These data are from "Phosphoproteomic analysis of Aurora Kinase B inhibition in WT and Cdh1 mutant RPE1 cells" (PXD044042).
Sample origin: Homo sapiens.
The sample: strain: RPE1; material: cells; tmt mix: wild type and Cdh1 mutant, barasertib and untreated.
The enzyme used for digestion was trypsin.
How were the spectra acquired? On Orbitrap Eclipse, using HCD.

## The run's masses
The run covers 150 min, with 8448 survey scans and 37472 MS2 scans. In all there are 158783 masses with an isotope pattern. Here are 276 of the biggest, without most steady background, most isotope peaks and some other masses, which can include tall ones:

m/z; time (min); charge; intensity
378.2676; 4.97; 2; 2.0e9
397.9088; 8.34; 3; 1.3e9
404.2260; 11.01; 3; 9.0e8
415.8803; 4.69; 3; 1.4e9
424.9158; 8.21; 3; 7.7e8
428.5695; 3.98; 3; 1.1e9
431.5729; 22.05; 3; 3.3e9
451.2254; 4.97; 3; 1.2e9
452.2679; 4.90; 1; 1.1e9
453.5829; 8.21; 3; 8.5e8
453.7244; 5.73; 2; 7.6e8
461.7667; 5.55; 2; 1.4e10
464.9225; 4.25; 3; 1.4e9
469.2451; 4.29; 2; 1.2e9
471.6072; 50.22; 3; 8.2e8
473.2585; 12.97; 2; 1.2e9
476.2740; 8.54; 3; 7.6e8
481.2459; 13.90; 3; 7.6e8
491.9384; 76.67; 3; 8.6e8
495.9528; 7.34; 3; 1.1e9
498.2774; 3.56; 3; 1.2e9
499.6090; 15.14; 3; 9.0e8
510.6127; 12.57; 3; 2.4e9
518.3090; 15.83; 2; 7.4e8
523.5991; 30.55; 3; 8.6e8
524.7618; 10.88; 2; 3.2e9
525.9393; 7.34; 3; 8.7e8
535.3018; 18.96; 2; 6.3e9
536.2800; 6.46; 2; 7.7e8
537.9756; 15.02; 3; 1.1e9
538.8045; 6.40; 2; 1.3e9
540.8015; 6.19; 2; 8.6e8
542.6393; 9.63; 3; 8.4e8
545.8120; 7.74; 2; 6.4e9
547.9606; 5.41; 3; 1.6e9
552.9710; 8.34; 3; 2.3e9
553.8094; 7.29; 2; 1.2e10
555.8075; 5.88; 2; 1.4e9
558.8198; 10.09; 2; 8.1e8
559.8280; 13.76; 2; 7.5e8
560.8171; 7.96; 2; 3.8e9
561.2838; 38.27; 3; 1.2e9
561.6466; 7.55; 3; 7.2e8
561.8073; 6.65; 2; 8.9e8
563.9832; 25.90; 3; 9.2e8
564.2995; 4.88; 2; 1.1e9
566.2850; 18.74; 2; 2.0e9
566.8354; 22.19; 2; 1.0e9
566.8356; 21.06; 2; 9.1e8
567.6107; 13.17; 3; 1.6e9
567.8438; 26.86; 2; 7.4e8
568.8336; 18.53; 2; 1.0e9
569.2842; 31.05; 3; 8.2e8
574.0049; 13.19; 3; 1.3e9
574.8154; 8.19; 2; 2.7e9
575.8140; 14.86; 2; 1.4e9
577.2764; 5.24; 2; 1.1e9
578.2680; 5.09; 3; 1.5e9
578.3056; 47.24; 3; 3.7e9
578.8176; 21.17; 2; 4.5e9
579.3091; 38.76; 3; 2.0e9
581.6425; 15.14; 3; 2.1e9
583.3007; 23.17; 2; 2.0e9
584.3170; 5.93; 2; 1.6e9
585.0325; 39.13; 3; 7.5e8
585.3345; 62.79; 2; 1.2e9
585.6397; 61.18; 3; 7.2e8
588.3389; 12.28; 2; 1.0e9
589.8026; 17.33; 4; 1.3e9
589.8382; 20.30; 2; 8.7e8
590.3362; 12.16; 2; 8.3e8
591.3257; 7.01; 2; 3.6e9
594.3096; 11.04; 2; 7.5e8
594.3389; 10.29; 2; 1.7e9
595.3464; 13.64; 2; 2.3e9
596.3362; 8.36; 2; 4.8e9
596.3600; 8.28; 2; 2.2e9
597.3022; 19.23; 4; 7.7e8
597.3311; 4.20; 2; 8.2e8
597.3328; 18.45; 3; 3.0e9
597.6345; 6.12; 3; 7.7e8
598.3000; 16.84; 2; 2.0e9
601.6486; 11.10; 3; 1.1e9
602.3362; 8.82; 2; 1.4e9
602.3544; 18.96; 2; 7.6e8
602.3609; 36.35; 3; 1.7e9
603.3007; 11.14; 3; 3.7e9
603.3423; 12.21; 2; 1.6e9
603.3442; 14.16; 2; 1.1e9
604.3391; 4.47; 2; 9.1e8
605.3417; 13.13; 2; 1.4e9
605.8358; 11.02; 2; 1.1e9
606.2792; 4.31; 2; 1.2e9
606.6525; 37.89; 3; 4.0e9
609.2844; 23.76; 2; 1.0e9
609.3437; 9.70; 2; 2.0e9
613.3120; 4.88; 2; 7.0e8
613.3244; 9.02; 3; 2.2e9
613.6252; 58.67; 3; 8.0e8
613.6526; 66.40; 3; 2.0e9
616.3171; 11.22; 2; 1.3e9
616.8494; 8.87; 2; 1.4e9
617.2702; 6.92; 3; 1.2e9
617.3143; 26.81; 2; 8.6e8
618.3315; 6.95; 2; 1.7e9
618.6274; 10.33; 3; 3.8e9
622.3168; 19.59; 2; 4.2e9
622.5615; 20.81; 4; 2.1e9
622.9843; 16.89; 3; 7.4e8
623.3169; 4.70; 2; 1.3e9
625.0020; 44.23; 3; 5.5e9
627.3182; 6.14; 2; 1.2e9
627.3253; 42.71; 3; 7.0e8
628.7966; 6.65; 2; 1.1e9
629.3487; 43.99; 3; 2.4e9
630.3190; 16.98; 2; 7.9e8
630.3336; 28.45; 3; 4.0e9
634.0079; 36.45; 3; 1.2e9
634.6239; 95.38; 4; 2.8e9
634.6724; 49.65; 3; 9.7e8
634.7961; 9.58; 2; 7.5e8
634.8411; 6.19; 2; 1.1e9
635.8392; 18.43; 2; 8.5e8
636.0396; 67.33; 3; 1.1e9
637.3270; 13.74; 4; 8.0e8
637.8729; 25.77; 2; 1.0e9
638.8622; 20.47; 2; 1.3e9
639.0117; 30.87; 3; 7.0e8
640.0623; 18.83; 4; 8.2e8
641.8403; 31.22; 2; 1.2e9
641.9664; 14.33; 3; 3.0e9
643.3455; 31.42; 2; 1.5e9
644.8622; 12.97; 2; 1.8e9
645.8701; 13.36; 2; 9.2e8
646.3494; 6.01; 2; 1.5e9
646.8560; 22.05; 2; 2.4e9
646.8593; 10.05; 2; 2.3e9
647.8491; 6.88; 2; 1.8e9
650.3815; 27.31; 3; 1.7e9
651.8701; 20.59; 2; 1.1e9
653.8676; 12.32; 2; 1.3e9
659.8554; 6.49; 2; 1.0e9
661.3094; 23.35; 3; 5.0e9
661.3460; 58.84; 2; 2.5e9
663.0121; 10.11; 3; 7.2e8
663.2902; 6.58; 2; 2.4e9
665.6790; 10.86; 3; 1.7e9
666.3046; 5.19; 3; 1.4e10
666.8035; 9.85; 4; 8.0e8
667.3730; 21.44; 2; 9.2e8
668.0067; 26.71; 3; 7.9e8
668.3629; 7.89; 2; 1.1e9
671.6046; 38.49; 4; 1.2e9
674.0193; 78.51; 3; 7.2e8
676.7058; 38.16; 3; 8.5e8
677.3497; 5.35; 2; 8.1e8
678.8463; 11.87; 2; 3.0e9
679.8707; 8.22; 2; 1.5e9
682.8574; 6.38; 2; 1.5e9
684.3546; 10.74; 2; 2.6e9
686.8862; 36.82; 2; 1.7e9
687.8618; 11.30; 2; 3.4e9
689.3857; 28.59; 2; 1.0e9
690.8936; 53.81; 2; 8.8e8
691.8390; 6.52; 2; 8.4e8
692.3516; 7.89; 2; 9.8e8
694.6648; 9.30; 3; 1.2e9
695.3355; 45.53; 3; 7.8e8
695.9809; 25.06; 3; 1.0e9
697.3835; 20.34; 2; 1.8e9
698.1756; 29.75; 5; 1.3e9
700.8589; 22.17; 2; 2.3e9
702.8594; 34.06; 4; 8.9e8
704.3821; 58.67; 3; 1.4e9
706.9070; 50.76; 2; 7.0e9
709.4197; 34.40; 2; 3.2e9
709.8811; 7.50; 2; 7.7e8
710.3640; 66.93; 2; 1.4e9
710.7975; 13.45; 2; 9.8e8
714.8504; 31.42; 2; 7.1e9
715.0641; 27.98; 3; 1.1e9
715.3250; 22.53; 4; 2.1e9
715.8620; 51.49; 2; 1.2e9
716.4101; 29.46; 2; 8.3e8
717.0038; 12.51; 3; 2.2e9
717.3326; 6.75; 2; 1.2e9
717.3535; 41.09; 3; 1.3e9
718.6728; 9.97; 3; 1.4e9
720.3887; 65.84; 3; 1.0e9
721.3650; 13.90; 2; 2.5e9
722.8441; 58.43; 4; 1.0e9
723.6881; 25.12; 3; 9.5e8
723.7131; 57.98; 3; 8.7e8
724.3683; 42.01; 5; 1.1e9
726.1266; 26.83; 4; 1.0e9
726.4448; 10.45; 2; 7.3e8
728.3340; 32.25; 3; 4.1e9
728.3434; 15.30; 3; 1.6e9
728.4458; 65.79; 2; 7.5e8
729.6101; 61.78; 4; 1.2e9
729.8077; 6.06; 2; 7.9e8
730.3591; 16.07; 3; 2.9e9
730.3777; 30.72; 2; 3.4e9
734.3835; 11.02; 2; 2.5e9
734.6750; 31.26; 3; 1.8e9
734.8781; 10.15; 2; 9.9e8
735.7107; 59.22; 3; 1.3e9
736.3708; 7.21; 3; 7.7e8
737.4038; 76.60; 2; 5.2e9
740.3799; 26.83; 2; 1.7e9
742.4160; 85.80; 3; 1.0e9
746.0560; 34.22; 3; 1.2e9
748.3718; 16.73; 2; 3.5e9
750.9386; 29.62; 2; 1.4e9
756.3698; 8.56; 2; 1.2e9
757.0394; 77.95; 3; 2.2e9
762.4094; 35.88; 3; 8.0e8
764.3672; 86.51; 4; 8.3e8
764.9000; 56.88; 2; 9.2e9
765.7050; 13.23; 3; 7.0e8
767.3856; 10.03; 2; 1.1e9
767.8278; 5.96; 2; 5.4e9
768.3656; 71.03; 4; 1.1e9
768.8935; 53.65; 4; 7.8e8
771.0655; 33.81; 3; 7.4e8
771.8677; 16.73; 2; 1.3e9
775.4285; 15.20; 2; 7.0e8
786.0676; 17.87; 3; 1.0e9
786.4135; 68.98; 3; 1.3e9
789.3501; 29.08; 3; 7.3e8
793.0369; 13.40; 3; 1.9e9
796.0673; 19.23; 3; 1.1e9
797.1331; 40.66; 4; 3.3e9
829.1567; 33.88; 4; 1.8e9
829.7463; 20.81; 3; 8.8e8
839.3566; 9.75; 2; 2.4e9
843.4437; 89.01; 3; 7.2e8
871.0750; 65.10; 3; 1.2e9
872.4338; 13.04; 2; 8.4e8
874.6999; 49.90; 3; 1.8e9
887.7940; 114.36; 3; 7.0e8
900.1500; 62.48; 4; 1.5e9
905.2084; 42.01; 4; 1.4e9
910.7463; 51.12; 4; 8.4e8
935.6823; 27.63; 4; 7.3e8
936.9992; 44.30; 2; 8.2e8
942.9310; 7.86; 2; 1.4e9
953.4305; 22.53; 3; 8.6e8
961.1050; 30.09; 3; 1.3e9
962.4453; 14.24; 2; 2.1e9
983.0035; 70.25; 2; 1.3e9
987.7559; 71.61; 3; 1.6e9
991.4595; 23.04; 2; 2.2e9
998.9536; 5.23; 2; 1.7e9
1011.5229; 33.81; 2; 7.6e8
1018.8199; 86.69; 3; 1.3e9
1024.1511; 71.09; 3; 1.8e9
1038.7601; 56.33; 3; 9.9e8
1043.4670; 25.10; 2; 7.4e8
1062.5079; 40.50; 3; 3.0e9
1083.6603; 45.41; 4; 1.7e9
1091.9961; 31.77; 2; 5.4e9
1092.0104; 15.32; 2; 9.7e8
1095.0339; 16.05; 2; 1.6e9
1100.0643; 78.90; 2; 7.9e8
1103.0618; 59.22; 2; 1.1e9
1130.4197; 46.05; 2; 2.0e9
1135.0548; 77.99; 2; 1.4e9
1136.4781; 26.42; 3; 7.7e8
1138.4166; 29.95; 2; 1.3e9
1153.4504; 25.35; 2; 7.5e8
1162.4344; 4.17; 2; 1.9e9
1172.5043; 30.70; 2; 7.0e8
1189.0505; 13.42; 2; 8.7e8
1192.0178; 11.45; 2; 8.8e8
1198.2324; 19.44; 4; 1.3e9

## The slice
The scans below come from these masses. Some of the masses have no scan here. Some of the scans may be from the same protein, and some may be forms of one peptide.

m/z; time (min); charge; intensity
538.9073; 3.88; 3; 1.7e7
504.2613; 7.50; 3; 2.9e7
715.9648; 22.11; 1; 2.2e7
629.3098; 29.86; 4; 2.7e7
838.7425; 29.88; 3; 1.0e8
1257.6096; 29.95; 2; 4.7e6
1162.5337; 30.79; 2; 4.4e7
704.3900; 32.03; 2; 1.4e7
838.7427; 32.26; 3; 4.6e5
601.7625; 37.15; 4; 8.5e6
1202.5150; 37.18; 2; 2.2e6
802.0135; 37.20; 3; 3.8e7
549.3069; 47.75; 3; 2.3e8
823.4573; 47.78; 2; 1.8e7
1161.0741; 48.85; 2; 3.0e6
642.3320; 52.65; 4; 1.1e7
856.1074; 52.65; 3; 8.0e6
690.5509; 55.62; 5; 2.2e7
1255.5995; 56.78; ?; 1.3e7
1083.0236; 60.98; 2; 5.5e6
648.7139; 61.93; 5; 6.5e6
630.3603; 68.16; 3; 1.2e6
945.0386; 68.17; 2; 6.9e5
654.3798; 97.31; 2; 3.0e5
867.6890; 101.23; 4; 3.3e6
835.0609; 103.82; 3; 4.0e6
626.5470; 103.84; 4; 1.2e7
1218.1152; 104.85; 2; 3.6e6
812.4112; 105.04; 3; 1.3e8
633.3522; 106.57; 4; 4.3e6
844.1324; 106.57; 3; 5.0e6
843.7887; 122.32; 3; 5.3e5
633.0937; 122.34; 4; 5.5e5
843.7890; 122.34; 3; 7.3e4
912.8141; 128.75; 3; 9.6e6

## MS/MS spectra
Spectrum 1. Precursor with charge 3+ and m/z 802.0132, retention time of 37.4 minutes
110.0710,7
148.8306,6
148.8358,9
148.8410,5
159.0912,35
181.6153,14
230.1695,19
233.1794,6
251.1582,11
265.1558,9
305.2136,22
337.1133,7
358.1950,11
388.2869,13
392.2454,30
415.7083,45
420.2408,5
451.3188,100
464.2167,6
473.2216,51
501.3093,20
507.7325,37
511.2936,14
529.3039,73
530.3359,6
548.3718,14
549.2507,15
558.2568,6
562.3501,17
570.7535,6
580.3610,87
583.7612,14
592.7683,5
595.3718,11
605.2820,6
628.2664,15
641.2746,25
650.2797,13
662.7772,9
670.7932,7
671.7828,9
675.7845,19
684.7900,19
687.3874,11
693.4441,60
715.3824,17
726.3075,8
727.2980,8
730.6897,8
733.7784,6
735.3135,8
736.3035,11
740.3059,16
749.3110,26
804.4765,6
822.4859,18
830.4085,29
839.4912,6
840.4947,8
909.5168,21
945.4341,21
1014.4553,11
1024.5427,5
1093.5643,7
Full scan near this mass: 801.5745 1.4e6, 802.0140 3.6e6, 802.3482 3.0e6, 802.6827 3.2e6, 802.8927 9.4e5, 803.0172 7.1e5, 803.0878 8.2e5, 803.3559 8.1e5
Best candidate: [+304.2071]-SHWDDS[+79.9663]TS[+79.9663]DSELEK[+304.2071], fairly confident, 95%
Marked peaks:
110.0710	imm(H)
159.0912	imm(W)
265.1558	b2^2
305.2136	tag ion
358.1950	b3^2
392.2454	b1
415.7083	b4^2
451.3188	y1
464.2167	b5-18^2
473.2216	b5^2
501.3093	a2
507.7325	b6-98^2
511.2936	b2-18
529.3039	b2
558.2568	b7-98^2
562.3501	y2-18
580.3610	y2
687.3874	a3
693.4441	y3
715.3824	b3
804.4765	y4-18
822.4859	y4
830.4085	b4
909.5168	y5
945.4341	b5
1014.4553	b6-98
1024.5427	y6
1093.5643	y7-98

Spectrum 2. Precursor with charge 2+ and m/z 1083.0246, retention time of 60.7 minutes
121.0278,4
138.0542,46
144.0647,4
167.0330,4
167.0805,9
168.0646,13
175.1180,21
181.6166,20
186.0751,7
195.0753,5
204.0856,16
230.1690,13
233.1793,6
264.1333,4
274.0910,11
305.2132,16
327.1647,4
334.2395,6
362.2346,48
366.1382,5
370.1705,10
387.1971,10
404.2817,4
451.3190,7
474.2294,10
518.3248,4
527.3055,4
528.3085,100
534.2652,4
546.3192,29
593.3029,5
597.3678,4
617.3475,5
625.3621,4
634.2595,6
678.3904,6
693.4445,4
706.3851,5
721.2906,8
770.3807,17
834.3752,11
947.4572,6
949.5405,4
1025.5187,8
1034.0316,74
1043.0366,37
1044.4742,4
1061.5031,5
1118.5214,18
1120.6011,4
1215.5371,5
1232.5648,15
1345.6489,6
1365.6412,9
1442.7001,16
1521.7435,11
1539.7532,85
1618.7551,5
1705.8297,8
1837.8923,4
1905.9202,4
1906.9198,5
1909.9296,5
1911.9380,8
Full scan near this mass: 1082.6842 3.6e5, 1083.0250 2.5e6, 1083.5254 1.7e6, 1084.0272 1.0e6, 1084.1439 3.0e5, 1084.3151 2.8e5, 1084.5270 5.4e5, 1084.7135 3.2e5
Best candidate: [+304.2071]-GPS[+79.9663]PPLNGNILSC[+57.0215]SPDR, confident, 99%
Marked peaks:
175.1180	y1
305.2132	tag ion
334.2395	a1
362.2346	b1
370.1705	y3-17
387.1971	y3
474.2294	y4
528.3085	b3-98
593.3029	int(PPLNGN)
625.3621	b4-98
634.2595	y5
721.2906	y6
770.3807	y14^2
834.3752	y7
947.4572	y8
949.5405	b7-98
1034.0316	prec-98^2
1044.4742	y9-17
1061.5031	y9
1118.5214	y10
1120.6011	b9-98
1215.5371	y11-17
1232.5648	y11
1345.6489	y12
1442.7001	y13
1521.7435	y14-18
1539.7532	y14
1705.8297	y16-98

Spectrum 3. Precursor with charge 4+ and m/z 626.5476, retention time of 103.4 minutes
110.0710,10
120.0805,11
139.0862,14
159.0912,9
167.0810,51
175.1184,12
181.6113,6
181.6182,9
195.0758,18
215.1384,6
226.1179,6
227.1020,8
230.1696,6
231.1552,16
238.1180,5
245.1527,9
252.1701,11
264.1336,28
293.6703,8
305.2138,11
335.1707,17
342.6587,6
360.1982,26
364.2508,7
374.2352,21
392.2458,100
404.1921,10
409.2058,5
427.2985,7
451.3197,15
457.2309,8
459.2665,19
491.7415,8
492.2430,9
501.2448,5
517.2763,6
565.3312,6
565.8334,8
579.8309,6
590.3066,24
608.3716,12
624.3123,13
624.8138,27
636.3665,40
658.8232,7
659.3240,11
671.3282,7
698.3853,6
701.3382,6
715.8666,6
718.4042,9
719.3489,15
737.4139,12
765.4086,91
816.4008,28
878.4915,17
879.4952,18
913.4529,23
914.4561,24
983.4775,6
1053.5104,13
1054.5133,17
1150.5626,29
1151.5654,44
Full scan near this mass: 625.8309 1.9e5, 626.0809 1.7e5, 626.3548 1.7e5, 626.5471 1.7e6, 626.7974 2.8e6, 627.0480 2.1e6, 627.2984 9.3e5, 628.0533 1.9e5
Best candidate: [+304.2071]-SPFEIIS[+79.9663]PPAS[+79.9663]PPEMVGQR, confident, 99%
Marked peaks:
120.0805	imm(F)
175.1184	y1
227.1020	int(PE)
305.2138	tag ion
360.1982	y3
364.2508	a1
392.2458	b1
457.2309	y8^2
459.2665	y4
491.7415	y9-98^2
492.2430	y9-98^2 isotope
590.3066	y5
608.3716	a3
624.3123	y12-98^2
636.3665	b3
701.3382	y6-18
719.3489	y6
737.4139	a4
765.4086	b4
816.4008	y7
878.4915	b5
879.4952	b5 isotope
913.4529	y8
914.4561	y8 isotope
1053.5104	y10-98
1150.5626	y11-98

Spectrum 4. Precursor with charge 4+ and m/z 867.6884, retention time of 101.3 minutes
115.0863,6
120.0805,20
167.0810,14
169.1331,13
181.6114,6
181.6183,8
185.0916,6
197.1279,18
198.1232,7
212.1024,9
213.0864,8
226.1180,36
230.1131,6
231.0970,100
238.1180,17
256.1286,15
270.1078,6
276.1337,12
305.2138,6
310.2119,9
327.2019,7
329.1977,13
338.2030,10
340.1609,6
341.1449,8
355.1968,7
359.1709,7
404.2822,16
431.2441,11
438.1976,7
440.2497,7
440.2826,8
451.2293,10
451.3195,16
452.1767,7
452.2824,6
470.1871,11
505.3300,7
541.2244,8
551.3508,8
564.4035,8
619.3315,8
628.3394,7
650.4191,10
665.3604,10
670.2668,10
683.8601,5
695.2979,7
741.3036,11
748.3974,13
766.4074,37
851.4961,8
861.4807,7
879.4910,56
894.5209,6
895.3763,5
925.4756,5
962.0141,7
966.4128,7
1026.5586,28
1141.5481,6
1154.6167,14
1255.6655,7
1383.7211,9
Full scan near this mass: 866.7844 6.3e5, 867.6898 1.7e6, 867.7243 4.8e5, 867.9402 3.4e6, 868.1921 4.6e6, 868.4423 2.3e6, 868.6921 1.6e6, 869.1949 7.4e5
Best candidate: none found

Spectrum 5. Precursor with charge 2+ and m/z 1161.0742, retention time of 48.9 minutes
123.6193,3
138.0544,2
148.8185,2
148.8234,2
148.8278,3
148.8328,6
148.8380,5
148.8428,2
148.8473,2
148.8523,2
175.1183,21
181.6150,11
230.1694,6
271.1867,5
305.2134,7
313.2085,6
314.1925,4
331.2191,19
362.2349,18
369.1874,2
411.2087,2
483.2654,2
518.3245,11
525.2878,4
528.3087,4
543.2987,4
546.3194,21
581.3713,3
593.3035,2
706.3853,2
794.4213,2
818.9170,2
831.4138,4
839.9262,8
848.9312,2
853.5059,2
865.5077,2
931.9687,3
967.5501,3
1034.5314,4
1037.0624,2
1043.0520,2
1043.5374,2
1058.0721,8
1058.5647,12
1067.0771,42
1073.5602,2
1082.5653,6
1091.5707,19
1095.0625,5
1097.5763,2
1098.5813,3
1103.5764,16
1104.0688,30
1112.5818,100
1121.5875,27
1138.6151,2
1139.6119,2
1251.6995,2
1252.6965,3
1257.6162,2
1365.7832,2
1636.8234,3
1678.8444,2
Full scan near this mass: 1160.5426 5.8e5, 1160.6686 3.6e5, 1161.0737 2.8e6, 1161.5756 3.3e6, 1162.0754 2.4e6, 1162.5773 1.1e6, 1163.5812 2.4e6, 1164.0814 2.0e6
Against scan 2, the neutral mass is about 156.10 Da heavier. Shared peaks include that scan's b1 and y1. Moved by the same mass: scan 2's y3 to 543.2987 (y4 here).
Best candidate: [+304.2071]-GPSPPLNGNILSC[+57.0215]S[+79.9663]PDRR, fairly confident, 85%; [+304.2071]-GPSPPLNGNILS[+79.9663]C[+57.0215]SPDRR, doubtful, 10%
The fragments leave the site open.
Marked peaks, assuming the first:
175.1183	y1
305.2134	tag ion
313.2085	y2-18
314.1925	y2-17
331.2191	y2
362.2349	b1
369.1874	int(PDR)
518.3245	a3
525.2878	y4-18
528.3087	b3-18
543.2987	y4
546.3194	b3
593.3035	int(PPLNGN)
853.5059	b6
967.5501	b7
1121.5875	b9-17
1138.6151	b9
1139.6119	b9 isotope
1251.6995	b10
1252.6965	b10 isotope

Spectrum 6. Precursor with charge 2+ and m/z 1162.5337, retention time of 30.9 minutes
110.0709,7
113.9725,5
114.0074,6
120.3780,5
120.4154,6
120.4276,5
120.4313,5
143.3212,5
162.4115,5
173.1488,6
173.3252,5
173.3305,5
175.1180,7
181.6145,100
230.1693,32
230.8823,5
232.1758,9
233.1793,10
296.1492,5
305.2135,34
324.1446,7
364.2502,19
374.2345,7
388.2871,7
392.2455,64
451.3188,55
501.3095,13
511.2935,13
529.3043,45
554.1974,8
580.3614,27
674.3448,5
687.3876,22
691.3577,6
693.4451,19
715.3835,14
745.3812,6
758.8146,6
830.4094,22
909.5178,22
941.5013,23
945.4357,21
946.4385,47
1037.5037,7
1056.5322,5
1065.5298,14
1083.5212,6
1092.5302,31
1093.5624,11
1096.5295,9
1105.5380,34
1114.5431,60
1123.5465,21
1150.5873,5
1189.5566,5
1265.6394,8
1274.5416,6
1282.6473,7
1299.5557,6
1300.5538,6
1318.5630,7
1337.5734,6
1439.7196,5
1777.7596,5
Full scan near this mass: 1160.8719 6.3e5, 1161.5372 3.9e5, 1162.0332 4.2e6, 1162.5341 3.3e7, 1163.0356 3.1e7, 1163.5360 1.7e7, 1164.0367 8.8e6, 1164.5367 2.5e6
Compared with scan 1, the neutral mass is about 79.96 Da lighter. Shared peaks include scan 1's b2, b3, b4, b5, y1, y2, y3 and y5.
Best candidate: [+304.2071]-SHWDDSTS[+79.9663]DSELEK[+304.2071], leaning, 70%; [+304.2071]-SHWDDS[+79.9663]TSDSELEK[+304.2071], doubtful, 15%; [+304.2071]-SHWDDST[+79.9663]SDSELEK[+304.2071], doubtful, 10%
The fragments leave the site open.
Marked peaks, assuming the first:
110.0709	imm(H)
305.2135	tag ion
364.2502	a1
392.2455	b1
451.3188	y1
501.3095	a2
511.2935	b2-18
529.3043	b2
554.1974	int(HWDD)
580.3614	y2
687.3876	a3
693.4451	y3
715.3835	b3
830.4094	b4
909.5178	y5
945.4357	b5
1093.5624	y7-98
1777.7596	y12-18

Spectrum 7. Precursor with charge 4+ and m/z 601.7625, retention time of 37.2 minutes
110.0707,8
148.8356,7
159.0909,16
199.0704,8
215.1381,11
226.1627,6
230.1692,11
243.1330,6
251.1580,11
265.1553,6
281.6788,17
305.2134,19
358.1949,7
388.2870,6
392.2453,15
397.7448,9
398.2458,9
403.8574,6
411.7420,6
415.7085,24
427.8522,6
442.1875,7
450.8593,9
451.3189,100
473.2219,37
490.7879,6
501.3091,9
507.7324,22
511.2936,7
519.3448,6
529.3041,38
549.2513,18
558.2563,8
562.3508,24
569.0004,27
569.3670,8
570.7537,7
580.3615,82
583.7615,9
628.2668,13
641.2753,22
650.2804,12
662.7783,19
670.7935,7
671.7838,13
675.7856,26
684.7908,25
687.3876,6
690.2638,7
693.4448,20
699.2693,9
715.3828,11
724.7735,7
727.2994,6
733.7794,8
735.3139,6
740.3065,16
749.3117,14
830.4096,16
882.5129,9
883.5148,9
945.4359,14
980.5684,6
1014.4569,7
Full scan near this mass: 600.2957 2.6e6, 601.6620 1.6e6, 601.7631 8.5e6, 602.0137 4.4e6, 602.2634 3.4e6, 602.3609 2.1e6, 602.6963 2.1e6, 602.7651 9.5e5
The same neutral mass as scan 1, in a different charge state and at about the same time. Shared peaks include that scan's b3^2, b4, b4^2, b5, b5^2, y1, y2 and y3.
Best candidate: [+304.2071]-SHWDDS[+79.9663]TS[+79.9663]DSELEK[+304.2071], leaning, 75%; [+304.2071]-SHWDDS[+79.9663]TSDS[+79.9663]ELEK[+304.2071], doubtful, 10%
The fragments leave the site open.
Marked peaks, assuming the first:
110.0707	imm(H)
159.0909	imm(W)
215.1381	int(EL-28)
226.1627	y1^2
243.1330	int(EL)
265.1553	b2^2
281.6788	y2-18^2
305.2134	tag ion
358.1949	b3^2
392.2453	b1
415.7085	b4^2
451.3189	y1
473.2219	b5^2
501.3091	a2
507.7324	b6-98^2
511.2936	b2-18
529.3041	b2
558.2563	b7-98^2
562.3508	y2-18
580.3615	y2
687.3876	a3
693.4448	y3
699.2693	b9-98^2
715.3828	b3
830.4096	b4
945.4359	b5
1014.4569	b6-98

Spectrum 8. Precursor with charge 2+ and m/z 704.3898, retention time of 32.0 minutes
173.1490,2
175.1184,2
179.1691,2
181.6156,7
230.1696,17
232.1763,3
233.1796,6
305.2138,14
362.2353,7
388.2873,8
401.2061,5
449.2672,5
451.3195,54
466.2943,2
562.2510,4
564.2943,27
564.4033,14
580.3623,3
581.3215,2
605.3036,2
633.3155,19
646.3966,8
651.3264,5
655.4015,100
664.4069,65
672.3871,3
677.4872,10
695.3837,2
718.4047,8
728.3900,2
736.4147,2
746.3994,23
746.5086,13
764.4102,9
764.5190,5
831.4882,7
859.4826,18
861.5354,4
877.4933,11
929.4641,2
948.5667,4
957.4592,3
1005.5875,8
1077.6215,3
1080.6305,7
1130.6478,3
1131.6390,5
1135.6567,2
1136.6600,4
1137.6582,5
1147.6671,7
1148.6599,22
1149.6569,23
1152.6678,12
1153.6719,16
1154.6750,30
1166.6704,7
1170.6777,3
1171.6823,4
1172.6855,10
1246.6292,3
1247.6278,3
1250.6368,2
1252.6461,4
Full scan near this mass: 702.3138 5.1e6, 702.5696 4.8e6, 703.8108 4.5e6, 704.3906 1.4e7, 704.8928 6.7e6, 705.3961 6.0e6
Best candidate: [+304.2071]-GSDS[+79.9663]LIK[+304.2071], confident, 99%
Marked peaks:
305.2138	tag ion
362.2353	b1
449.2672	b2
451.3195	y1
564.2943	b3
564.4033	y2
633.3155	b4-98
655.4015	prec-98^2
677.4872	y3
695.3837	prec-18^2
746.3994	b5-98
746.5086	y4-98
859.4826	b6-98
861.5354	y5-98
929.4641	a6
948.5667	y6-98
957.4592	b6

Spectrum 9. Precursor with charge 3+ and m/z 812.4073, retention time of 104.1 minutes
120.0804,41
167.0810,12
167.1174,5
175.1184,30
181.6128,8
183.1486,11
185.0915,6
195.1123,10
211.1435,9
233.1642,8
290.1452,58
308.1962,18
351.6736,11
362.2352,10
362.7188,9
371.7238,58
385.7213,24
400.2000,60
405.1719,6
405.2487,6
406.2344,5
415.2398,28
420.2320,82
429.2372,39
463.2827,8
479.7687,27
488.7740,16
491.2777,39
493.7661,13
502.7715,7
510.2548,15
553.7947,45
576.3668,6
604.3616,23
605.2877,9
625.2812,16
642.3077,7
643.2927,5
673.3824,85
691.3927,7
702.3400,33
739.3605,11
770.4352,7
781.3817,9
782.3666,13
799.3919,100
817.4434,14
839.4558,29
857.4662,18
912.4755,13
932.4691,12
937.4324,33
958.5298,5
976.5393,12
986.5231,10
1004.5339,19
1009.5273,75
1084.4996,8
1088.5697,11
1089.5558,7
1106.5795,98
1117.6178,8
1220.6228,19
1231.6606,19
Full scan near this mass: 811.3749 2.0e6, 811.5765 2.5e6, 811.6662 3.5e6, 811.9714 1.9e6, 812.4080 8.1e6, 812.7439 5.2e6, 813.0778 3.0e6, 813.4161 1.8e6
Best candidate: [+304.2071]-GELS[+79.9663]PSFLNPPLPPSIDDR, fairly confident, 90%
Marked peaks:
120.0804	imm(F)
167.0810	int(PS-18)
167.1174	int(PP-28)
175.1184	y1
183.1486	int(PL-28)
185.0915	int(PS)
195.1123	int(PP)
211.1435	int(PL)
290.1452	y2
308.1962	int(PPL)
351.6736	y6^2
362.2352	b1
400.2000	y7^2
405.1719	y3
405.2487	int(PPLP)
463.2827	a2
491.2777	b2
510.2548	int(PPSID)
553.7947	y10^2
576.3668	a3
604.3616	b3
605.2877	y5
625.2812	int(PPSIDD)
673.3824	b4-98
702.3400	y6
770.4352	b5-98
781.3817	y7-18
782.3666	y7-17
799.3919	y7
857.4662	b6-98
912.4755	y8
937.4324	b6-18
1004.5339	b7-98
1009.5273	y9
1084.4996	b7-18
1088.5697	y10-18
1089.5558	y10-17
1106.5795	y10
1117.6178	b8-98
1220.6228	y11
1231.6606	b9-98

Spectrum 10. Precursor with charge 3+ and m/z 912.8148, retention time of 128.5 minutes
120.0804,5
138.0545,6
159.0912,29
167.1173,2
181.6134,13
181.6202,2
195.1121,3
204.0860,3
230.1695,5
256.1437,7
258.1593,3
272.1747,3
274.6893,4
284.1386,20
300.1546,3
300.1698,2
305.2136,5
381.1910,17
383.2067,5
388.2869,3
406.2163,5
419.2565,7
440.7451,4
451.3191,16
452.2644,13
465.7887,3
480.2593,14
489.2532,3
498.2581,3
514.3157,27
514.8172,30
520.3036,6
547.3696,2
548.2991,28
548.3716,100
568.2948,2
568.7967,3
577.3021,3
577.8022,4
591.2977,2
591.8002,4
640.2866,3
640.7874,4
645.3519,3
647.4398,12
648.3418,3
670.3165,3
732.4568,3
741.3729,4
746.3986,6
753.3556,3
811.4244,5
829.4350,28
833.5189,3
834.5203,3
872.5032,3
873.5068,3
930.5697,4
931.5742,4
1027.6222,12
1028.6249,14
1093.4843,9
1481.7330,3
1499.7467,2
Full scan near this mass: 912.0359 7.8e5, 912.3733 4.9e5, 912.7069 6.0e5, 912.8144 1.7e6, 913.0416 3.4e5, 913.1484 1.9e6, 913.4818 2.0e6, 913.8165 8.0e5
Best candidate: [+304.2071]-NEPTT[+79.9663]PSWLADIPPWVPK[+304.2071], fairly confident, 95%
Marked peaks:
159.0912	imm(W)
167.1173	int(PP-28)
195.1121	int(PP)
256.1437	int(PW-28)
272.1747	int(WL-28)
274.6893	y2^2
284.1386	int(PW)
300.1546	int(LAD)
300.1698	int(WL)
305.2136	tag ion
381.1910	int(PPW)
383.2067	int(PWV)
419.2565	b1
451.3191	y1
465.7887	y5^2
480.2593	int(PPWV)
514.3157	y6^2
514.8172	y6^2 isotope
520.3036	a2
548.2991	b2
548.3716	y2
645.3519	b3
647.4398	y3
670.3165	int(PSWLAD)
746.3986	b4
829.4350	b5-98
833.5189	y4
834.5203	y4 isotope
930.5697	y5
931.5742	y5 isotope
1027.6222	y6
1028.6249	y6 isotope
1093.4843	b7-18

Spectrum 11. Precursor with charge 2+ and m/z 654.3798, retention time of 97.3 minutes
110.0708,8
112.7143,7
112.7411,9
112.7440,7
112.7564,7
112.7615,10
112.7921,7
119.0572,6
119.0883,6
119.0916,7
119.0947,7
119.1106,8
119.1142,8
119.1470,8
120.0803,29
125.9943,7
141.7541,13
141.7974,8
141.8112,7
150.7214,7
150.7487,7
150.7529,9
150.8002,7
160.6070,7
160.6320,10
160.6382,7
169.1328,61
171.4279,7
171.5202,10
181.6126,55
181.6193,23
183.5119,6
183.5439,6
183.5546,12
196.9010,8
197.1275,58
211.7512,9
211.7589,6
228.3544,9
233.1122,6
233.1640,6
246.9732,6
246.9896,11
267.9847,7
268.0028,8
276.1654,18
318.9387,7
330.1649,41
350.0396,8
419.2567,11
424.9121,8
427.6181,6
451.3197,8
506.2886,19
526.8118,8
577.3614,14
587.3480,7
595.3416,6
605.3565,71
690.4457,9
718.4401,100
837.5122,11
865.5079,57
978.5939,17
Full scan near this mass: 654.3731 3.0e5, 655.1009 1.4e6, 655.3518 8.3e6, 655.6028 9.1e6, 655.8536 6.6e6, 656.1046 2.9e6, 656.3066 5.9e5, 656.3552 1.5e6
Best candidate: no confident match

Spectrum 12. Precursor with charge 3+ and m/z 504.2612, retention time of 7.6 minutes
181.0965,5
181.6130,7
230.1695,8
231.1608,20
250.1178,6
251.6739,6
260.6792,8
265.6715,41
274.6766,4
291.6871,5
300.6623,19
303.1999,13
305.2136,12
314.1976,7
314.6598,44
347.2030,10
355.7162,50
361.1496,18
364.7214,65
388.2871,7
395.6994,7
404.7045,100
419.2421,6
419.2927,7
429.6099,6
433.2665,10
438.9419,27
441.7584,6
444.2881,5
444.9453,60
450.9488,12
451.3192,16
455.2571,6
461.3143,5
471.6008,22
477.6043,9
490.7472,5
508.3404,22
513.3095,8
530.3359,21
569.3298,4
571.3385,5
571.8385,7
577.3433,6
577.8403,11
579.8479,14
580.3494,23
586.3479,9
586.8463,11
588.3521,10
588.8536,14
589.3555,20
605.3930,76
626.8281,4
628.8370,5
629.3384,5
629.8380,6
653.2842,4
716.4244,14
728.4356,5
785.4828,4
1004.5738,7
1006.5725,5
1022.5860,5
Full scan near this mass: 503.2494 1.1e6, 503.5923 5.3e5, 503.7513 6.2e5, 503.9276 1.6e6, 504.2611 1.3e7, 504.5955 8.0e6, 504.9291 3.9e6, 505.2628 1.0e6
Best candidate: [+304.2071]-RS[+79.9663]PT[+79.9663]PGK[+304.2071], confident, 99%
Marked peaks:
231.1608	b1^2
265.6715	b2-98^2
303.1999	y3^2
305.2136	tag ion
314.1976	b3-98^2
314.6598	b2^2
404.7045	b4-98^2
451.3192	y1
461.3143	b1
471.6008	prec-98^3
508.3404	y2
530.3359	b2-98
605.3930	y3
785.4828	y5-98

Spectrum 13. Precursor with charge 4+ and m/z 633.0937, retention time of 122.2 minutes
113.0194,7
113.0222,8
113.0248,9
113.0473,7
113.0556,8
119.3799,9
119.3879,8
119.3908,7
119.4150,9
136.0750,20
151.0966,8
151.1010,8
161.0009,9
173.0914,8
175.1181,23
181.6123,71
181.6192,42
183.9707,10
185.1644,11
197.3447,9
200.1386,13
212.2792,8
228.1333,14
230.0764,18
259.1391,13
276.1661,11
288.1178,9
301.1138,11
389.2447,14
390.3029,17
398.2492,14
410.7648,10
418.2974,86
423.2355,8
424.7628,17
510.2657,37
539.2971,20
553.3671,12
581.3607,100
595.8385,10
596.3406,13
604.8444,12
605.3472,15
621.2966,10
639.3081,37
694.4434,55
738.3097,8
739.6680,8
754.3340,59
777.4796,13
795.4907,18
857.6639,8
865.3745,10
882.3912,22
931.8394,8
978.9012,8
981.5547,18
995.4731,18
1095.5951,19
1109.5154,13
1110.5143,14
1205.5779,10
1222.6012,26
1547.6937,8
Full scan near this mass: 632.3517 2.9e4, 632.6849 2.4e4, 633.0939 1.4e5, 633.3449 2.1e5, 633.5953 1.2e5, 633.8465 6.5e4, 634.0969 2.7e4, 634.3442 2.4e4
Best candidate: [+304.2071]-IYLTADNLVLNLQDESFTR, confident, 99%
Marked peaks:
136.0750	imm(Y)
173.0914	int(TA)
175.1181	y1
200.1386	int(NL-28)
228.1333	int(NL)
230.0764	int(DN)
259.1391	y2-17
276.1661	y2
288.1178	int(TAD)
301.1138	int(ADN)
390.3029	a1
418.2974	b1
423.2355	y3
510.2657	y4
553.3671	a2
581.3607	b2
621.2966	y5-18
639.3081	y5
694.4434	b3
754.3340	y6
777.4796	b4-18
795.4907	b4
882.3912	y7
981.5547	b6
995.4731	y8
1095.5951	b7
1109.5154	y9
1110.5143	y9 isotope
1205.5779	y10-17
1222.6012	y10

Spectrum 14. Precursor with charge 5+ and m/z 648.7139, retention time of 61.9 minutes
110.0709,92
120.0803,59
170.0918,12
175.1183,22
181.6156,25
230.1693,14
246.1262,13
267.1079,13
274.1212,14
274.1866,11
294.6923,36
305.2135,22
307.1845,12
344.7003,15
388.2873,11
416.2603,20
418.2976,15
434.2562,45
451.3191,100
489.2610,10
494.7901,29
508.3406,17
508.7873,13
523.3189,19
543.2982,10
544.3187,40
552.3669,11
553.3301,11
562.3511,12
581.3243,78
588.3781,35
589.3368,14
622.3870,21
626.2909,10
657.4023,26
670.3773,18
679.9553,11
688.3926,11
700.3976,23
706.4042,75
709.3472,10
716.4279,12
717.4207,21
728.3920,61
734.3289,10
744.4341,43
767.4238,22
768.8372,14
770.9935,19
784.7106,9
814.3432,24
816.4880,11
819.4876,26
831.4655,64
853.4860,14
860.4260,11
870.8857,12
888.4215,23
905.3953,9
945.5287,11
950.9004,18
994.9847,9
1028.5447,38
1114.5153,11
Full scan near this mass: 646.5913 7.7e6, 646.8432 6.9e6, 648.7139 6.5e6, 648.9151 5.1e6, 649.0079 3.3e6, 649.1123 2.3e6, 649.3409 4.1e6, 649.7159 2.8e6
Best candidate: [+304.2071]-EFFC[+57.0215]PEHSEC[+57.0215]IC[+57.0215]HIC[+57.0215]LVEHK[+304.2071], confident, 99%
Marked peaks:
110.0709	imm(H)
120.0803	imm(F)
246.1262	int(C[+57.0215]I-28)
267.1079	int(EH)
274.1212	int(C[+57.0215]I)
294.6923	y2^2
305.2135	tag ion
434.2562	b1
451.3191	y1
553.3301	a2
581.3243	b2
588.3781	y2
626.2909	b7^2
670.3773	y8^2
679.9553	b13^3
700.3976	a3
709.3472	y14^3
717.4207	y3
728.3920	b3
734.3289	b9^2
770.9935	b15^3
784.7106	y16^3
814.3432	b10^2
816.4880	y4
860.4260	a4
870.8857	b11^2
888.4215	b4
950.9004	b12^2
994.9847	y13^2
1114.5153	b6

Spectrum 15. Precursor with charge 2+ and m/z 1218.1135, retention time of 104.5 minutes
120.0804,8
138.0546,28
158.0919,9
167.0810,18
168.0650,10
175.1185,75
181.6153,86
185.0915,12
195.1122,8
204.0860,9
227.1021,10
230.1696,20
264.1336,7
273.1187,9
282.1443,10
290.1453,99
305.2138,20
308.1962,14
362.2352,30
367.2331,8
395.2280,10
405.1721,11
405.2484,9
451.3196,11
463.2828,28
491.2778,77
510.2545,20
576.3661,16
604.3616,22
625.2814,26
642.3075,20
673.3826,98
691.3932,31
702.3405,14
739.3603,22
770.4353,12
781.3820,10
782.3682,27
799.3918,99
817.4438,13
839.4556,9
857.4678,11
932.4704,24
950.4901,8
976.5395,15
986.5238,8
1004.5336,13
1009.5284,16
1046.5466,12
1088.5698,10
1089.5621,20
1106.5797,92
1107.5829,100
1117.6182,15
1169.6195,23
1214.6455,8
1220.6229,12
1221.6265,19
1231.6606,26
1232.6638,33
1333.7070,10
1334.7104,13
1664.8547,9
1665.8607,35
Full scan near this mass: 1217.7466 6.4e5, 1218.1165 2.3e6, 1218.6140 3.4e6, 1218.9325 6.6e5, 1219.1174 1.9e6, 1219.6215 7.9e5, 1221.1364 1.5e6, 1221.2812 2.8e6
The same neutral mass as scan 9, in a different charge state and at about the same time. The peaks in common include scan 9's y1, y2, y3, y6, y7, y9, y10 and y11.
Best candidate: [+304.2071]-GELS[+79.9663]PSFLNPPLPPSIDDR, tentative, 55%; [+304.2071]-GELSPS[+79.9663]FLNPPLPPSIDDR, tentative, 45%
The fragments leave the site open.
Marked peaks, assuming the first:
120.0804	imm(F)
158.0919	y1-17
167.0810	int(PS-18)
175.1185	y1
185.0915	int(PS)
195.1122	int(PP)
264.1336	int(PPS-18)
273.1187	y2-17
282.1443	int(PPS)
290.1453	y2
305.2138	tag ion
308.1962	int(PPL)
362.2352	b1
395.2280	int(LPPS)
405.1721	y3
405.2484	int(PPLP)
463.2828	a2
491.2778	b2
510.2545	int(PPSID)
576.3661	a3
604.3616	b3
625.2814	int(PPSIDD)
673.3826	b4-98
702.3405	y6
770.4353	b5-98
781.3820	y7-18
782.3682	y7-17
799.3918	y7
857.4678	b6-98
1004.5336	b7-98
1009.5284	y9
1088.5698	y10-18
1089.5621	y10-17
1106.5797	y10
1107.5829	y10 isotope
1117.6182	b8-98
1220.6229	y11
1231.6606	b9-98
1232.6638	b9-98 isotope
1333.7070	y12
1334.7104	y12 isotope
1664.8547	y15

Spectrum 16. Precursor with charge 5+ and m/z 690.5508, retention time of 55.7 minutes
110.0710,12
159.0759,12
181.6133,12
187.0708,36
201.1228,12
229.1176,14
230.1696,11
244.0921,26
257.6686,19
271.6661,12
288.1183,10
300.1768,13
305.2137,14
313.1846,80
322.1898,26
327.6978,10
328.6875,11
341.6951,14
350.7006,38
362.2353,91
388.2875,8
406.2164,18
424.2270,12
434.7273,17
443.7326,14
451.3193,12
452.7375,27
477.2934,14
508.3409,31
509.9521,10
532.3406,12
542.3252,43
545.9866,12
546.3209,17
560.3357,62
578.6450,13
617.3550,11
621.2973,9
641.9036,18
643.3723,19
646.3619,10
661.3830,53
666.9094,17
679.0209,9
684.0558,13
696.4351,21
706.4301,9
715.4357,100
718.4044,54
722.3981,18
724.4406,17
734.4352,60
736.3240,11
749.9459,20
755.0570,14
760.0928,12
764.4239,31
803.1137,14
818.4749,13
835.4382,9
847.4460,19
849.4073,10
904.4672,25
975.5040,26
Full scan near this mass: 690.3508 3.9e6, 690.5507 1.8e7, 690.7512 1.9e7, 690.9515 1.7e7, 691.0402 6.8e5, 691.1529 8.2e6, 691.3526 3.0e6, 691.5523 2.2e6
Best candidate: [+304.2071]-GPTTGEGALDLSDVHS[+79.9663]PPK[+304.2071]S[+79.9663]PEGK[+304.2071], leaning, 80%; [+304.2071]-GPTTGEGALDLS[+79.9663]DVHSPPK[+304.2071]S[+79.9663]PEGK[+304.2071], doubtful, 15%
The fragments leave the site open.
Marked peaks, assuming the first:
110.0710	imm(H)
159.0759	int(TG)
187.0708	int(GE)
201.1228	int(LS)
229.1176	int(LD)
244.0921	int(GEG)
288.1183	int(TGE)
305.2137	tag ion
362.2353	b1
451.3193	y1
508.3409	y2
509.9521	y8^3
532.3406	a3
542.3252	b3-18
560.3357	b3
643.3723	b4-18
661.3830	b4
666.9094	y7-98^2
715.4357	y8-98^2
718.4044	b5
734.4352	y4
764.4239	y8^2
847.4460	b6
904.4672	b7
975.5040	b8

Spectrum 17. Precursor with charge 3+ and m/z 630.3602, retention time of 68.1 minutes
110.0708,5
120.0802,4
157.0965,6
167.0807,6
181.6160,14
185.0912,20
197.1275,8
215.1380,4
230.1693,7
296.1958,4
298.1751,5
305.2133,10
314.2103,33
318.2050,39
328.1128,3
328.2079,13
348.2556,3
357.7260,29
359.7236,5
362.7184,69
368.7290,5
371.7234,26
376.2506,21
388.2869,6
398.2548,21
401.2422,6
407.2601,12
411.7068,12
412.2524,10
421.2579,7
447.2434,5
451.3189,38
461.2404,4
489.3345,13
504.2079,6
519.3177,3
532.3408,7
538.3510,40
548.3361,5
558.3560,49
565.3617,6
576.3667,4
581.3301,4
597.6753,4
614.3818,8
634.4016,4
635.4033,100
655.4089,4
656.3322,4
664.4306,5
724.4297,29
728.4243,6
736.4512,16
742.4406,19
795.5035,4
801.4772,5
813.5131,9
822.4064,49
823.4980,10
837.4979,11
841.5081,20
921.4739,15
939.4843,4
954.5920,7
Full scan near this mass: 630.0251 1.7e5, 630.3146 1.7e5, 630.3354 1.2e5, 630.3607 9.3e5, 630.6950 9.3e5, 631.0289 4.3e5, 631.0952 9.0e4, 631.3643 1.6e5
Best candidate: [+304.2071]-ALS[+79.9663]PSVLTTPSK[+304.2071], confident, 99%
Marked peaks:
157.0965	int(PS-28)
167.0807	int(PS-18)
185.0912	int(PS)
197.1275	int(LT-18)
215.1380	int(LT)
305.2133	tag ion
318.2050	y3^2
348.2556	a1
359.7236	y4-18^2
368.7290	y4^2
376.2506	b1
451.3189	y1
489.3345	b2
538.3510	y2
558.3560	b3-98
635.4033	y3
655.4089	b4-98
656.3322	b3
736.4512	y4
742.4406	b5-98
822.4064	b5-18
837.4979	y5
841.5081	b6-98
921.4739	b6-18
939.4843	b6
954.5920	b7-98

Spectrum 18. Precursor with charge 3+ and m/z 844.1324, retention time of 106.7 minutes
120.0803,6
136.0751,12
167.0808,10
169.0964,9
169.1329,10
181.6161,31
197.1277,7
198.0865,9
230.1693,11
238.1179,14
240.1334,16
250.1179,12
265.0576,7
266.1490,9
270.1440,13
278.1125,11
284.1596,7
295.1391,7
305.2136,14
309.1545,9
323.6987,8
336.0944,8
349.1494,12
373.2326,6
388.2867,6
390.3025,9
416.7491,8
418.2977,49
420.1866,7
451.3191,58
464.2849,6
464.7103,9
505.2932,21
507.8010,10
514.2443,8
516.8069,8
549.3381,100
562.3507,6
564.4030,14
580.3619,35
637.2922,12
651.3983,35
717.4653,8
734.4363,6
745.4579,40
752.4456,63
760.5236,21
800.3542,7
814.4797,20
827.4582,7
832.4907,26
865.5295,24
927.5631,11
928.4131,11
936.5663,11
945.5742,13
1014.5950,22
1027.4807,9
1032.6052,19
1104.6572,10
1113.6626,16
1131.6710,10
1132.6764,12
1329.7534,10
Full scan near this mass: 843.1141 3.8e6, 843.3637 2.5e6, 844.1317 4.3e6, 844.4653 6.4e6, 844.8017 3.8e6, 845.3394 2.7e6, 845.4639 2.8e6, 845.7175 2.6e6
Best candidate: [+304.2071]-LMPVSLSVQS[+79.9663]PAALTAEK[+304.2071], confident, 99%
Marked peaks:
169.0964	int(PA)
169.1329	int(PV-28)
197.1277	int(PV)
240.1334	int(PAA)
265.0576	int(S[+79.9663]P)
266.1490	int(PVS-18)
284.1596	int(PVS)
305.2136	tag ion
336.0944	int(S[+79.9663]PA)
390.3025	a1
418.2977	b1
451.3191	y1
549.3381	b2
562.3507	y2-18
580.3619	y2
651.3983	y3
717.4653	a4
734.4363	y4-18
745.4579	b4
752.4456	y4
814.4797	b5-18
832.4907	b5
865.5295	y5
927.5631	b6-18
936.5663	y6
945.5742	b6
1014.5950	b7-18
1032.6052	b7
1104.6572	y8
1113.6626	b8-18
1131.6710	b8
1132.6764	b8 isotope

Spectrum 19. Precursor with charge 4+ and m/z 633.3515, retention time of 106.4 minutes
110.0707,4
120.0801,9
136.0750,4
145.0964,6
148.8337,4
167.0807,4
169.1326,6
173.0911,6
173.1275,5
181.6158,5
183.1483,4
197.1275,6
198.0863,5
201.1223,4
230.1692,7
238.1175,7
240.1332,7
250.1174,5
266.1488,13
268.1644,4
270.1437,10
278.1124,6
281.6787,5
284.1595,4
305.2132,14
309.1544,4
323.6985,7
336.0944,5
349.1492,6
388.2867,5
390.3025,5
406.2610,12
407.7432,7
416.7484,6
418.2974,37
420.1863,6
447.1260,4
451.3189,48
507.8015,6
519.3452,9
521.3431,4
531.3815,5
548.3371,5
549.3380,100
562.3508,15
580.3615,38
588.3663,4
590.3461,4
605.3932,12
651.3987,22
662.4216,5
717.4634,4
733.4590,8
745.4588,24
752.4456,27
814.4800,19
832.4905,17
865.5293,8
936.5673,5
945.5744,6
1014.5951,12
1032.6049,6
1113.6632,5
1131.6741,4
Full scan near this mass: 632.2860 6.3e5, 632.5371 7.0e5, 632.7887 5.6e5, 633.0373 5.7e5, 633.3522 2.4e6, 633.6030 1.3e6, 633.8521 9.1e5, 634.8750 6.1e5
The same neutral mass as scan 18, at another charge and at about the same time. Recurring here: that scan's b7, b8, y1, y2, y3, y4, y5 and y6.
Best candidate: [+304.2071]-LMPVSLSVQS[+79.9663]PAALTAEK[+304.2071], fairly confident, 95%
Marked peaks:
145.0964	int(TA-28)
169.1326	int(PV-28)
173.0911	int(TA)
173.1275	int(SL-28)
197.1275	int(PV)
201.1223	int(SL)
240.1332	int(PAA)
266.1488	int(PVS-18)
281.6787	y2-18^2
284.1595	int(PVS)
305.2132	tag ion
336.0944	int(S[+79.9663]PA)
390.3025	a1
418.2974	b1
451.3189	y1
521.3431	a2
549.3380	b2
562.3508	y2-18
580.3615	y2
651.3987	y3
717.4634	a4
745.4588	b4
752.4456	y4
814.4800	b5-18
832.4905	b5
865.5293	y5
936.5673	y6
945.5744	b6
1014.5951	b7-18
1032.6049	b7
1113.6632	b8-18
1131.6741	b8

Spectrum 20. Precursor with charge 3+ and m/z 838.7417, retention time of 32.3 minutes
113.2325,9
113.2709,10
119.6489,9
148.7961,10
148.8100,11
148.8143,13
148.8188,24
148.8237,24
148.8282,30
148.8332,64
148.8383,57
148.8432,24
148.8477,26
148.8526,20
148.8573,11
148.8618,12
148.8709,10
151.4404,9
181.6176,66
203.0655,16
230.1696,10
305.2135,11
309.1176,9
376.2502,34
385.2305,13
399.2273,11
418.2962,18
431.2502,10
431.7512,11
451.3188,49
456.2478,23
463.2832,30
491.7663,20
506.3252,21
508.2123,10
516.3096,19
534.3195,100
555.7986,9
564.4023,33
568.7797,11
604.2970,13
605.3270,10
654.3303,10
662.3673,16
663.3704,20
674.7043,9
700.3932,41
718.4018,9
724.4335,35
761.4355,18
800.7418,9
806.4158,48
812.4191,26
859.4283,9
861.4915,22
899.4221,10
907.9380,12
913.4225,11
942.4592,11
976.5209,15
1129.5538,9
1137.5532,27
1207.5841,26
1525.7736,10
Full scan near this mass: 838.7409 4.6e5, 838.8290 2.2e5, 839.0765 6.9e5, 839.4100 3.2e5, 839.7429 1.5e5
Best candidate: [+304.2071]-ASAPS[+79.9663]PNAQVAC[+57.0215]DHC[+57.0215]LK[+304.2071], confident, 99%
Marked peaks:
305.2135	tag ion
376.2502	b1
431.2502	y4^2
451.3188	y1
463.2832	b2
506.3252	a3
516.3096	b3-18
534.3195	b3
564.4023	y2
568.7797	y6^2
604.2970	y7^2
700.3932	b5-98
724.4335	y3
861.4915	y4
976.5209	y5
1207.5841	y7

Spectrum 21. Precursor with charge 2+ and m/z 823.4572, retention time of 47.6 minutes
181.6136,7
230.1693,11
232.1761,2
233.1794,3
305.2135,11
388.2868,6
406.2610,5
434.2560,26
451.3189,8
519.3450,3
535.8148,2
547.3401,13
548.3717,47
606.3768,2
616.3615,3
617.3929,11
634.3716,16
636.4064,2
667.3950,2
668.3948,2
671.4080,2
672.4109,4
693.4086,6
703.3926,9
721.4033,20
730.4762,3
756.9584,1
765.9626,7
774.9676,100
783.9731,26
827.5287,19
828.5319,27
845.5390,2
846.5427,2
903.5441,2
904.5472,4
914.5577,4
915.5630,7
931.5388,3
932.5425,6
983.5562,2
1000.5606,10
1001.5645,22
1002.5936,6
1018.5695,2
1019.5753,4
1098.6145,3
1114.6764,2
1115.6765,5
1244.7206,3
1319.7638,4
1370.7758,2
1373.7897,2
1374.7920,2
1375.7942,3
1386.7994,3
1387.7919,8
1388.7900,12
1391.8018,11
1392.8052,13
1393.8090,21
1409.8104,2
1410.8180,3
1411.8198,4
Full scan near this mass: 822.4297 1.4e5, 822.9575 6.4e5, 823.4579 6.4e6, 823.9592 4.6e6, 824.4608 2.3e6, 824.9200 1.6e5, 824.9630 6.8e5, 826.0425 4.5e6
Best candidate: [+304.2071]-ELSSPIS[+79.9663]PK[+304.2071], confident, 99%
Marked peaks:
305.2135	tag ion
406.2610	a1
434.2560	b1
451.3189	y1
519.3450	a2
547.3401	b2
548.3717	y2
606.3768	a3
616.3615	b3-18
617.3929	y3-98
634.3716	b3
693.4086	a4
703.3926	b4-18
721.4033	b4
730.4762	y4-98
827.5287	y5-98
903.5441	a6
914.5577	y6-98
931.5388	b6
1000.5606	b7-98
1114.6764	y8-98

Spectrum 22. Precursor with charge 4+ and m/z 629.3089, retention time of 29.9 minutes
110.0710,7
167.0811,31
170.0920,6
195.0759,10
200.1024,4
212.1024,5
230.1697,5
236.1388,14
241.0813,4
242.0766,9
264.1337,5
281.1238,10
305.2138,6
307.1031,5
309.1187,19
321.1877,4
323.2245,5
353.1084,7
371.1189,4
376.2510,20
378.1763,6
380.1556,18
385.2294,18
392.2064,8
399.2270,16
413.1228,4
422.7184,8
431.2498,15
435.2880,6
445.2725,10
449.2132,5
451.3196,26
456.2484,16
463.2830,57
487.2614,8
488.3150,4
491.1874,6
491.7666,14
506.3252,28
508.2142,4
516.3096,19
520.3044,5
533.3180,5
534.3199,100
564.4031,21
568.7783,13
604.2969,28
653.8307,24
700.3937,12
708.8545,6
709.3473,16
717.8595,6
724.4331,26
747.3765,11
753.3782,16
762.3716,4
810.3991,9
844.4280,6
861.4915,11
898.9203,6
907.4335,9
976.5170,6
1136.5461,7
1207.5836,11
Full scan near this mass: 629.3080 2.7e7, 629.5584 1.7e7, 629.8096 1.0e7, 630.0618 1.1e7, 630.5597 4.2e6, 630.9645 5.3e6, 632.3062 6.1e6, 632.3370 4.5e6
The same neutral mass as scan 20, in a different charge state, but 2 min earlier. The peaks in common include that scan's y2, y3, y4, y4^2, y5, y6^2, y7 and y7^2.
Best candidate: [+304.2071]-ASAPS[+79.9663]PNAQVAC[+57.0215]DHC[+57.0215]LK[+304.2071], confident, 99%
Marked peaks:
110.0710	imm(H)
200.1024	int(AQ)
212.1024	int(PN)
305.2138	tag ion
376.2510	b1
413.1228	int(C[+57.0215]DH)
431.2498	y4^2
435.2880	a2
445.2725	b2-18
451.3196	y1
463.2830	b2
506.3252	a3
516.3096	b3-18
534.3199	b3
564.4031	y2
568.7783	y6^2
604.2969	y7^2
653.8307	y8^2
700.3937	b5-98
708.8545	y9-18^2
709.3473	y9-17^2
717.8595	y9^2
724.4331	y3
753.3782	y10^2
810.3991	y11^2
861.4915	y4
976.5170	y5
1136.5461	y6
1207.5836	y7

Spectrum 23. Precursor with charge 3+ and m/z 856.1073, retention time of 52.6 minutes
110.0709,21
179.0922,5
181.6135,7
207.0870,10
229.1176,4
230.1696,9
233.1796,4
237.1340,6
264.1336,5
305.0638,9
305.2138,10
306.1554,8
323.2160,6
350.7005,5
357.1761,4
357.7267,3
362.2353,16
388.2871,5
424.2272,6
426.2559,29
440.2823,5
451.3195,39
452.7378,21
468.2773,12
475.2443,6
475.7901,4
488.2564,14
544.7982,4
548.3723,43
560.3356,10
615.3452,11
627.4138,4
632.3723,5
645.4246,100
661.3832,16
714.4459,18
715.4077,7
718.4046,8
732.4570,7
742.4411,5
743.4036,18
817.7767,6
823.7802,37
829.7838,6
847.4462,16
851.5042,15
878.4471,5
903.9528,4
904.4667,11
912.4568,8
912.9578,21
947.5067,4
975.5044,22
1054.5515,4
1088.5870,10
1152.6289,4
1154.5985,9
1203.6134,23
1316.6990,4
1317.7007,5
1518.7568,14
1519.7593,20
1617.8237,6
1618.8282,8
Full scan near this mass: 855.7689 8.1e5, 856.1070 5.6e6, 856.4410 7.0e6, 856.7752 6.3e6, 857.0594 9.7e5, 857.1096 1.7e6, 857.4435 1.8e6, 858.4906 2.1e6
Best candidate: [+304.2071]-GPTTGEGALDLSDVHS[+79.9663]PPK[+304.2071], confident, 99%
Marked peaks:
110.0709	imm(H)
229.1176	int(LD)
237.1340	int(VH)
305.0638	int(HS[+79.9663])
305.2138	tag ion
323.2160	y3^2
357.1761	int(PTTG)
357.7267	y4-98^2
362.2353	b1
426.2559	y5-98^2
451.3195	y1
475.2443	y5^2
475.7901	y6-98^2
548.3723	y2
560.3356	b3
627.4138	y3-18
645.4246	y3
661.3832	b4
714.4459	y4-98
718.4046	b5
847.4462	b6
851.5042	y5-98
904.4667	b7
912.4568	b16-98^2
947.5067	a8
975.5044	b8
1088.5870	b9
1152.6289	y8-98
1203.6134	b10
1316.6990	b11
1317.7007	b11 isotope
1518.7568	b13
1519.7593	b13 isotope
1617.8237	b14
1618.8282	b14 isotope

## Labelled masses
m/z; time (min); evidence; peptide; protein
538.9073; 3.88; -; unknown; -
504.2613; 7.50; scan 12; [+304.2071]-RS[+79.9663]PT[+79.9663]PGK[+304.2071]; MAP1A
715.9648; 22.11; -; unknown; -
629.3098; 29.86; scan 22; [+304.2071]-ASAPS[+79.9663]PNAQVAC[+57.0215]DHC[+57.0215]LK[+304.2071]; TRIM25
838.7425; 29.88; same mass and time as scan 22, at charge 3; [+304.2071]-ASAPS[+79.9663]PNAQVAC[+57.0215]DHC[+57.0215]LK[+304.2071]; TRIM25
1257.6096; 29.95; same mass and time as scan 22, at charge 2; [+304.2071]-ASAPS[+79.9663]PNAQVAC[+57.0215]DHC[+57.0215]LK[+304.2071]; TRIM25
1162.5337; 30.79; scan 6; [+304.2071]-SHWDDSTS[+79.9663]DSELEK[+304.2071] (site uncertain); MAP1A
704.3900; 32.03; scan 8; [+304.2071]-GSDS[+79.9663]LIK[+304.2071]; PHB2 (or a close relative)
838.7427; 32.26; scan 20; [+304.2071]-ASAPS[+79.9663]PNAQVAC[+57.0215]DHC[+57.0215]LK[+304.2071]; TRIM25
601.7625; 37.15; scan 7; [+304.2071]-SHWDDS[+79.9663]TS[+79.9663]DSELEK[+304.2071] (site uncertain); MAP1A
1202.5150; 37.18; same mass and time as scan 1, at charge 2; [+304.2071]-SHWDDS[+79.9663]TS[+79.9663]DSELEK[+304.2071]; MAP1A
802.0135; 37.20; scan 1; [+304.2071]-SHWDDS[+79.9663]TS[+79.9663]DSELEK[+304.2071]; MAP1A
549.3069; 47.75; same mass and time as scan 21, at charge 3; [+304.2071]-ELSSPIS[+79.9663]PK[+304.2071]; MAP1A
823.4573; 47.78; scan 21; [+304.2071]-ELSSPIS[+79.9663]PK[+304.2071]; MAP1A
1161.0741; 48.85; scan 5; [+304.2071]-GPSPPLNGNILSC[+57.0215]S[+79.9663]PDRR (site uncertain); MAP1A
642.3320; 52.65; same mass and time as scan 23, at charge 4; [+304.2071]-GPTTGEGALDLSDVHS[+79.9663]PPK[+304.2071]; CEP43
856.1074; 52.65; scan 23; [+304.2071]-GPTTGEGALDLSDVHS[+79.9663]PPK[+304.2071]; CEP43
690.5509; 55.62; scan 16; [+304.2071]-GPTTGEGALDLSDVHS[+79.9663]PPK[+304.2071]S[+79.9663]PEGK[+304.2071] (site uncertain); CEP43
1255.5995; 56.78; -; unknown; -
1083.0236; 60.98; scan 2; [+304.2071]-GPS[+79.9663]PPLNGNILSC[+57.0215]SPDR; MAP1A
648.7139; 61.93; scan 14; [+304.2071]-EFFC[+57.0215]PEHSEC[+57.0215]IC[+57.0215]HIC[+57.0215]LVEHK[+304.2071]; TRIM25
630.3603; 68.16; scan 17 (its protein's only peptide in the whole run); [+304.2071]-ALS[+79.9663]PSVLTTPSK[+304.2071]; HIRA (rests on one peptide)
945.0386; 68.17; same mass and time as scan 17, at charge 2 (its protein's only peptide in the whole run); [+304.2071]-ALS[+79.9663]PSVLTTPSK[+304.2071]; HIRA (rests on one peptide)
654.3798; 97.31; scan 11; unknown; -
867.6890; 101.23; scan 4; unknown; -
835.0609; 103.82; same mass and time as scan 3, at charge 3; [+304.2071]-SPFEIIS[+79.9663]PPAS[+79.9663]PPEMVGQR; MAP1A
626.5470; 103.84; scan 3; [+304.2071]-SPFEIIS[+79.9663]PPAS[+79.9663]PPEMVGQR; MAP1A
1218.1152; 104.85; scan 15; [+304.2071]-GELS[+79.9663]PSFLNPPLPPSIDDR (site uncertain); MAP1A
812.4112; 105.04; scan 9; [+304.2071]-GELS[+79.9663]PSFLNPPLPPSIDDR; MAP1A
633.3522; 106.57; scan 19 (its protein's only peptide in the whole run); [+304.2071]-LMPVSLSVQS[+79.9663]PAALTAEK[+304.2071]; HIRA (rests on one peptide)
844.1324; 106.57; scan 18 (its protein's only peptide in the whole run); [+304.2071]-LMPVSLSVQS[+79.9663]PAALTAEK[+304.2071]; HIRA (rests on one peptide)
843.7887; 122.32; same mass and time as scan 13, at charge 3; [+304.2071]-IYLTADNLVLNLQDESFTR; PHB2
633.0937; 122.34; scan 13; [+304.2071]-IYLTADNLVLNLQDESFTR; PHB2
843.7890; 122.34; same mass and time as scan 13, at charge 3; [+304.2071]-IYLTADNLVLNLQDESFTR; PHB2
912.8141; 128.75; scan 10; [+304.2071]-NEPTT[+79.9663]PSWLADIPPWVPK[+304.2071]; MAP1A

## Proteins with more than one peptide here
- Scans 1, 2, 3, 5, 6, 7, 9, 10, 12, 15 and 21: 8 peptides of Microtubule-associated protein 1A (MAP1A, P78559). These scans cover residues 1791-1809, 1831-1848, 2016-2024, 2072-2089, 2099-2112, 2446-2464 and 2628-2634 of its 2803 residues.
- Scans 8 and 13: 2 peptides of Prohibitin-2 (PHB2, Q99623). These scans cover residues 271-296 of its 299 residues. 1 of the peptides could also come from a close relative.
- Scans 14, 20 and 22: 2 peptides of E3 ubiquitin/ISG15 ligase TRIM25 (TRIM25, Q14258). These scans cover residues 96-112 and 165-184 of its 630 residues.
- Scans 16 and 23: 2 peptides of Centrosomal protein 43 (CEP43, O95684). These scans cover residues 141-164 of its 399 residues.
- Scans 17, 18 and 19: 2 peptides of Protein HIRA (HIRA, P54198). These scans cover residues 547-558 and 652-669 of its 1017 residues.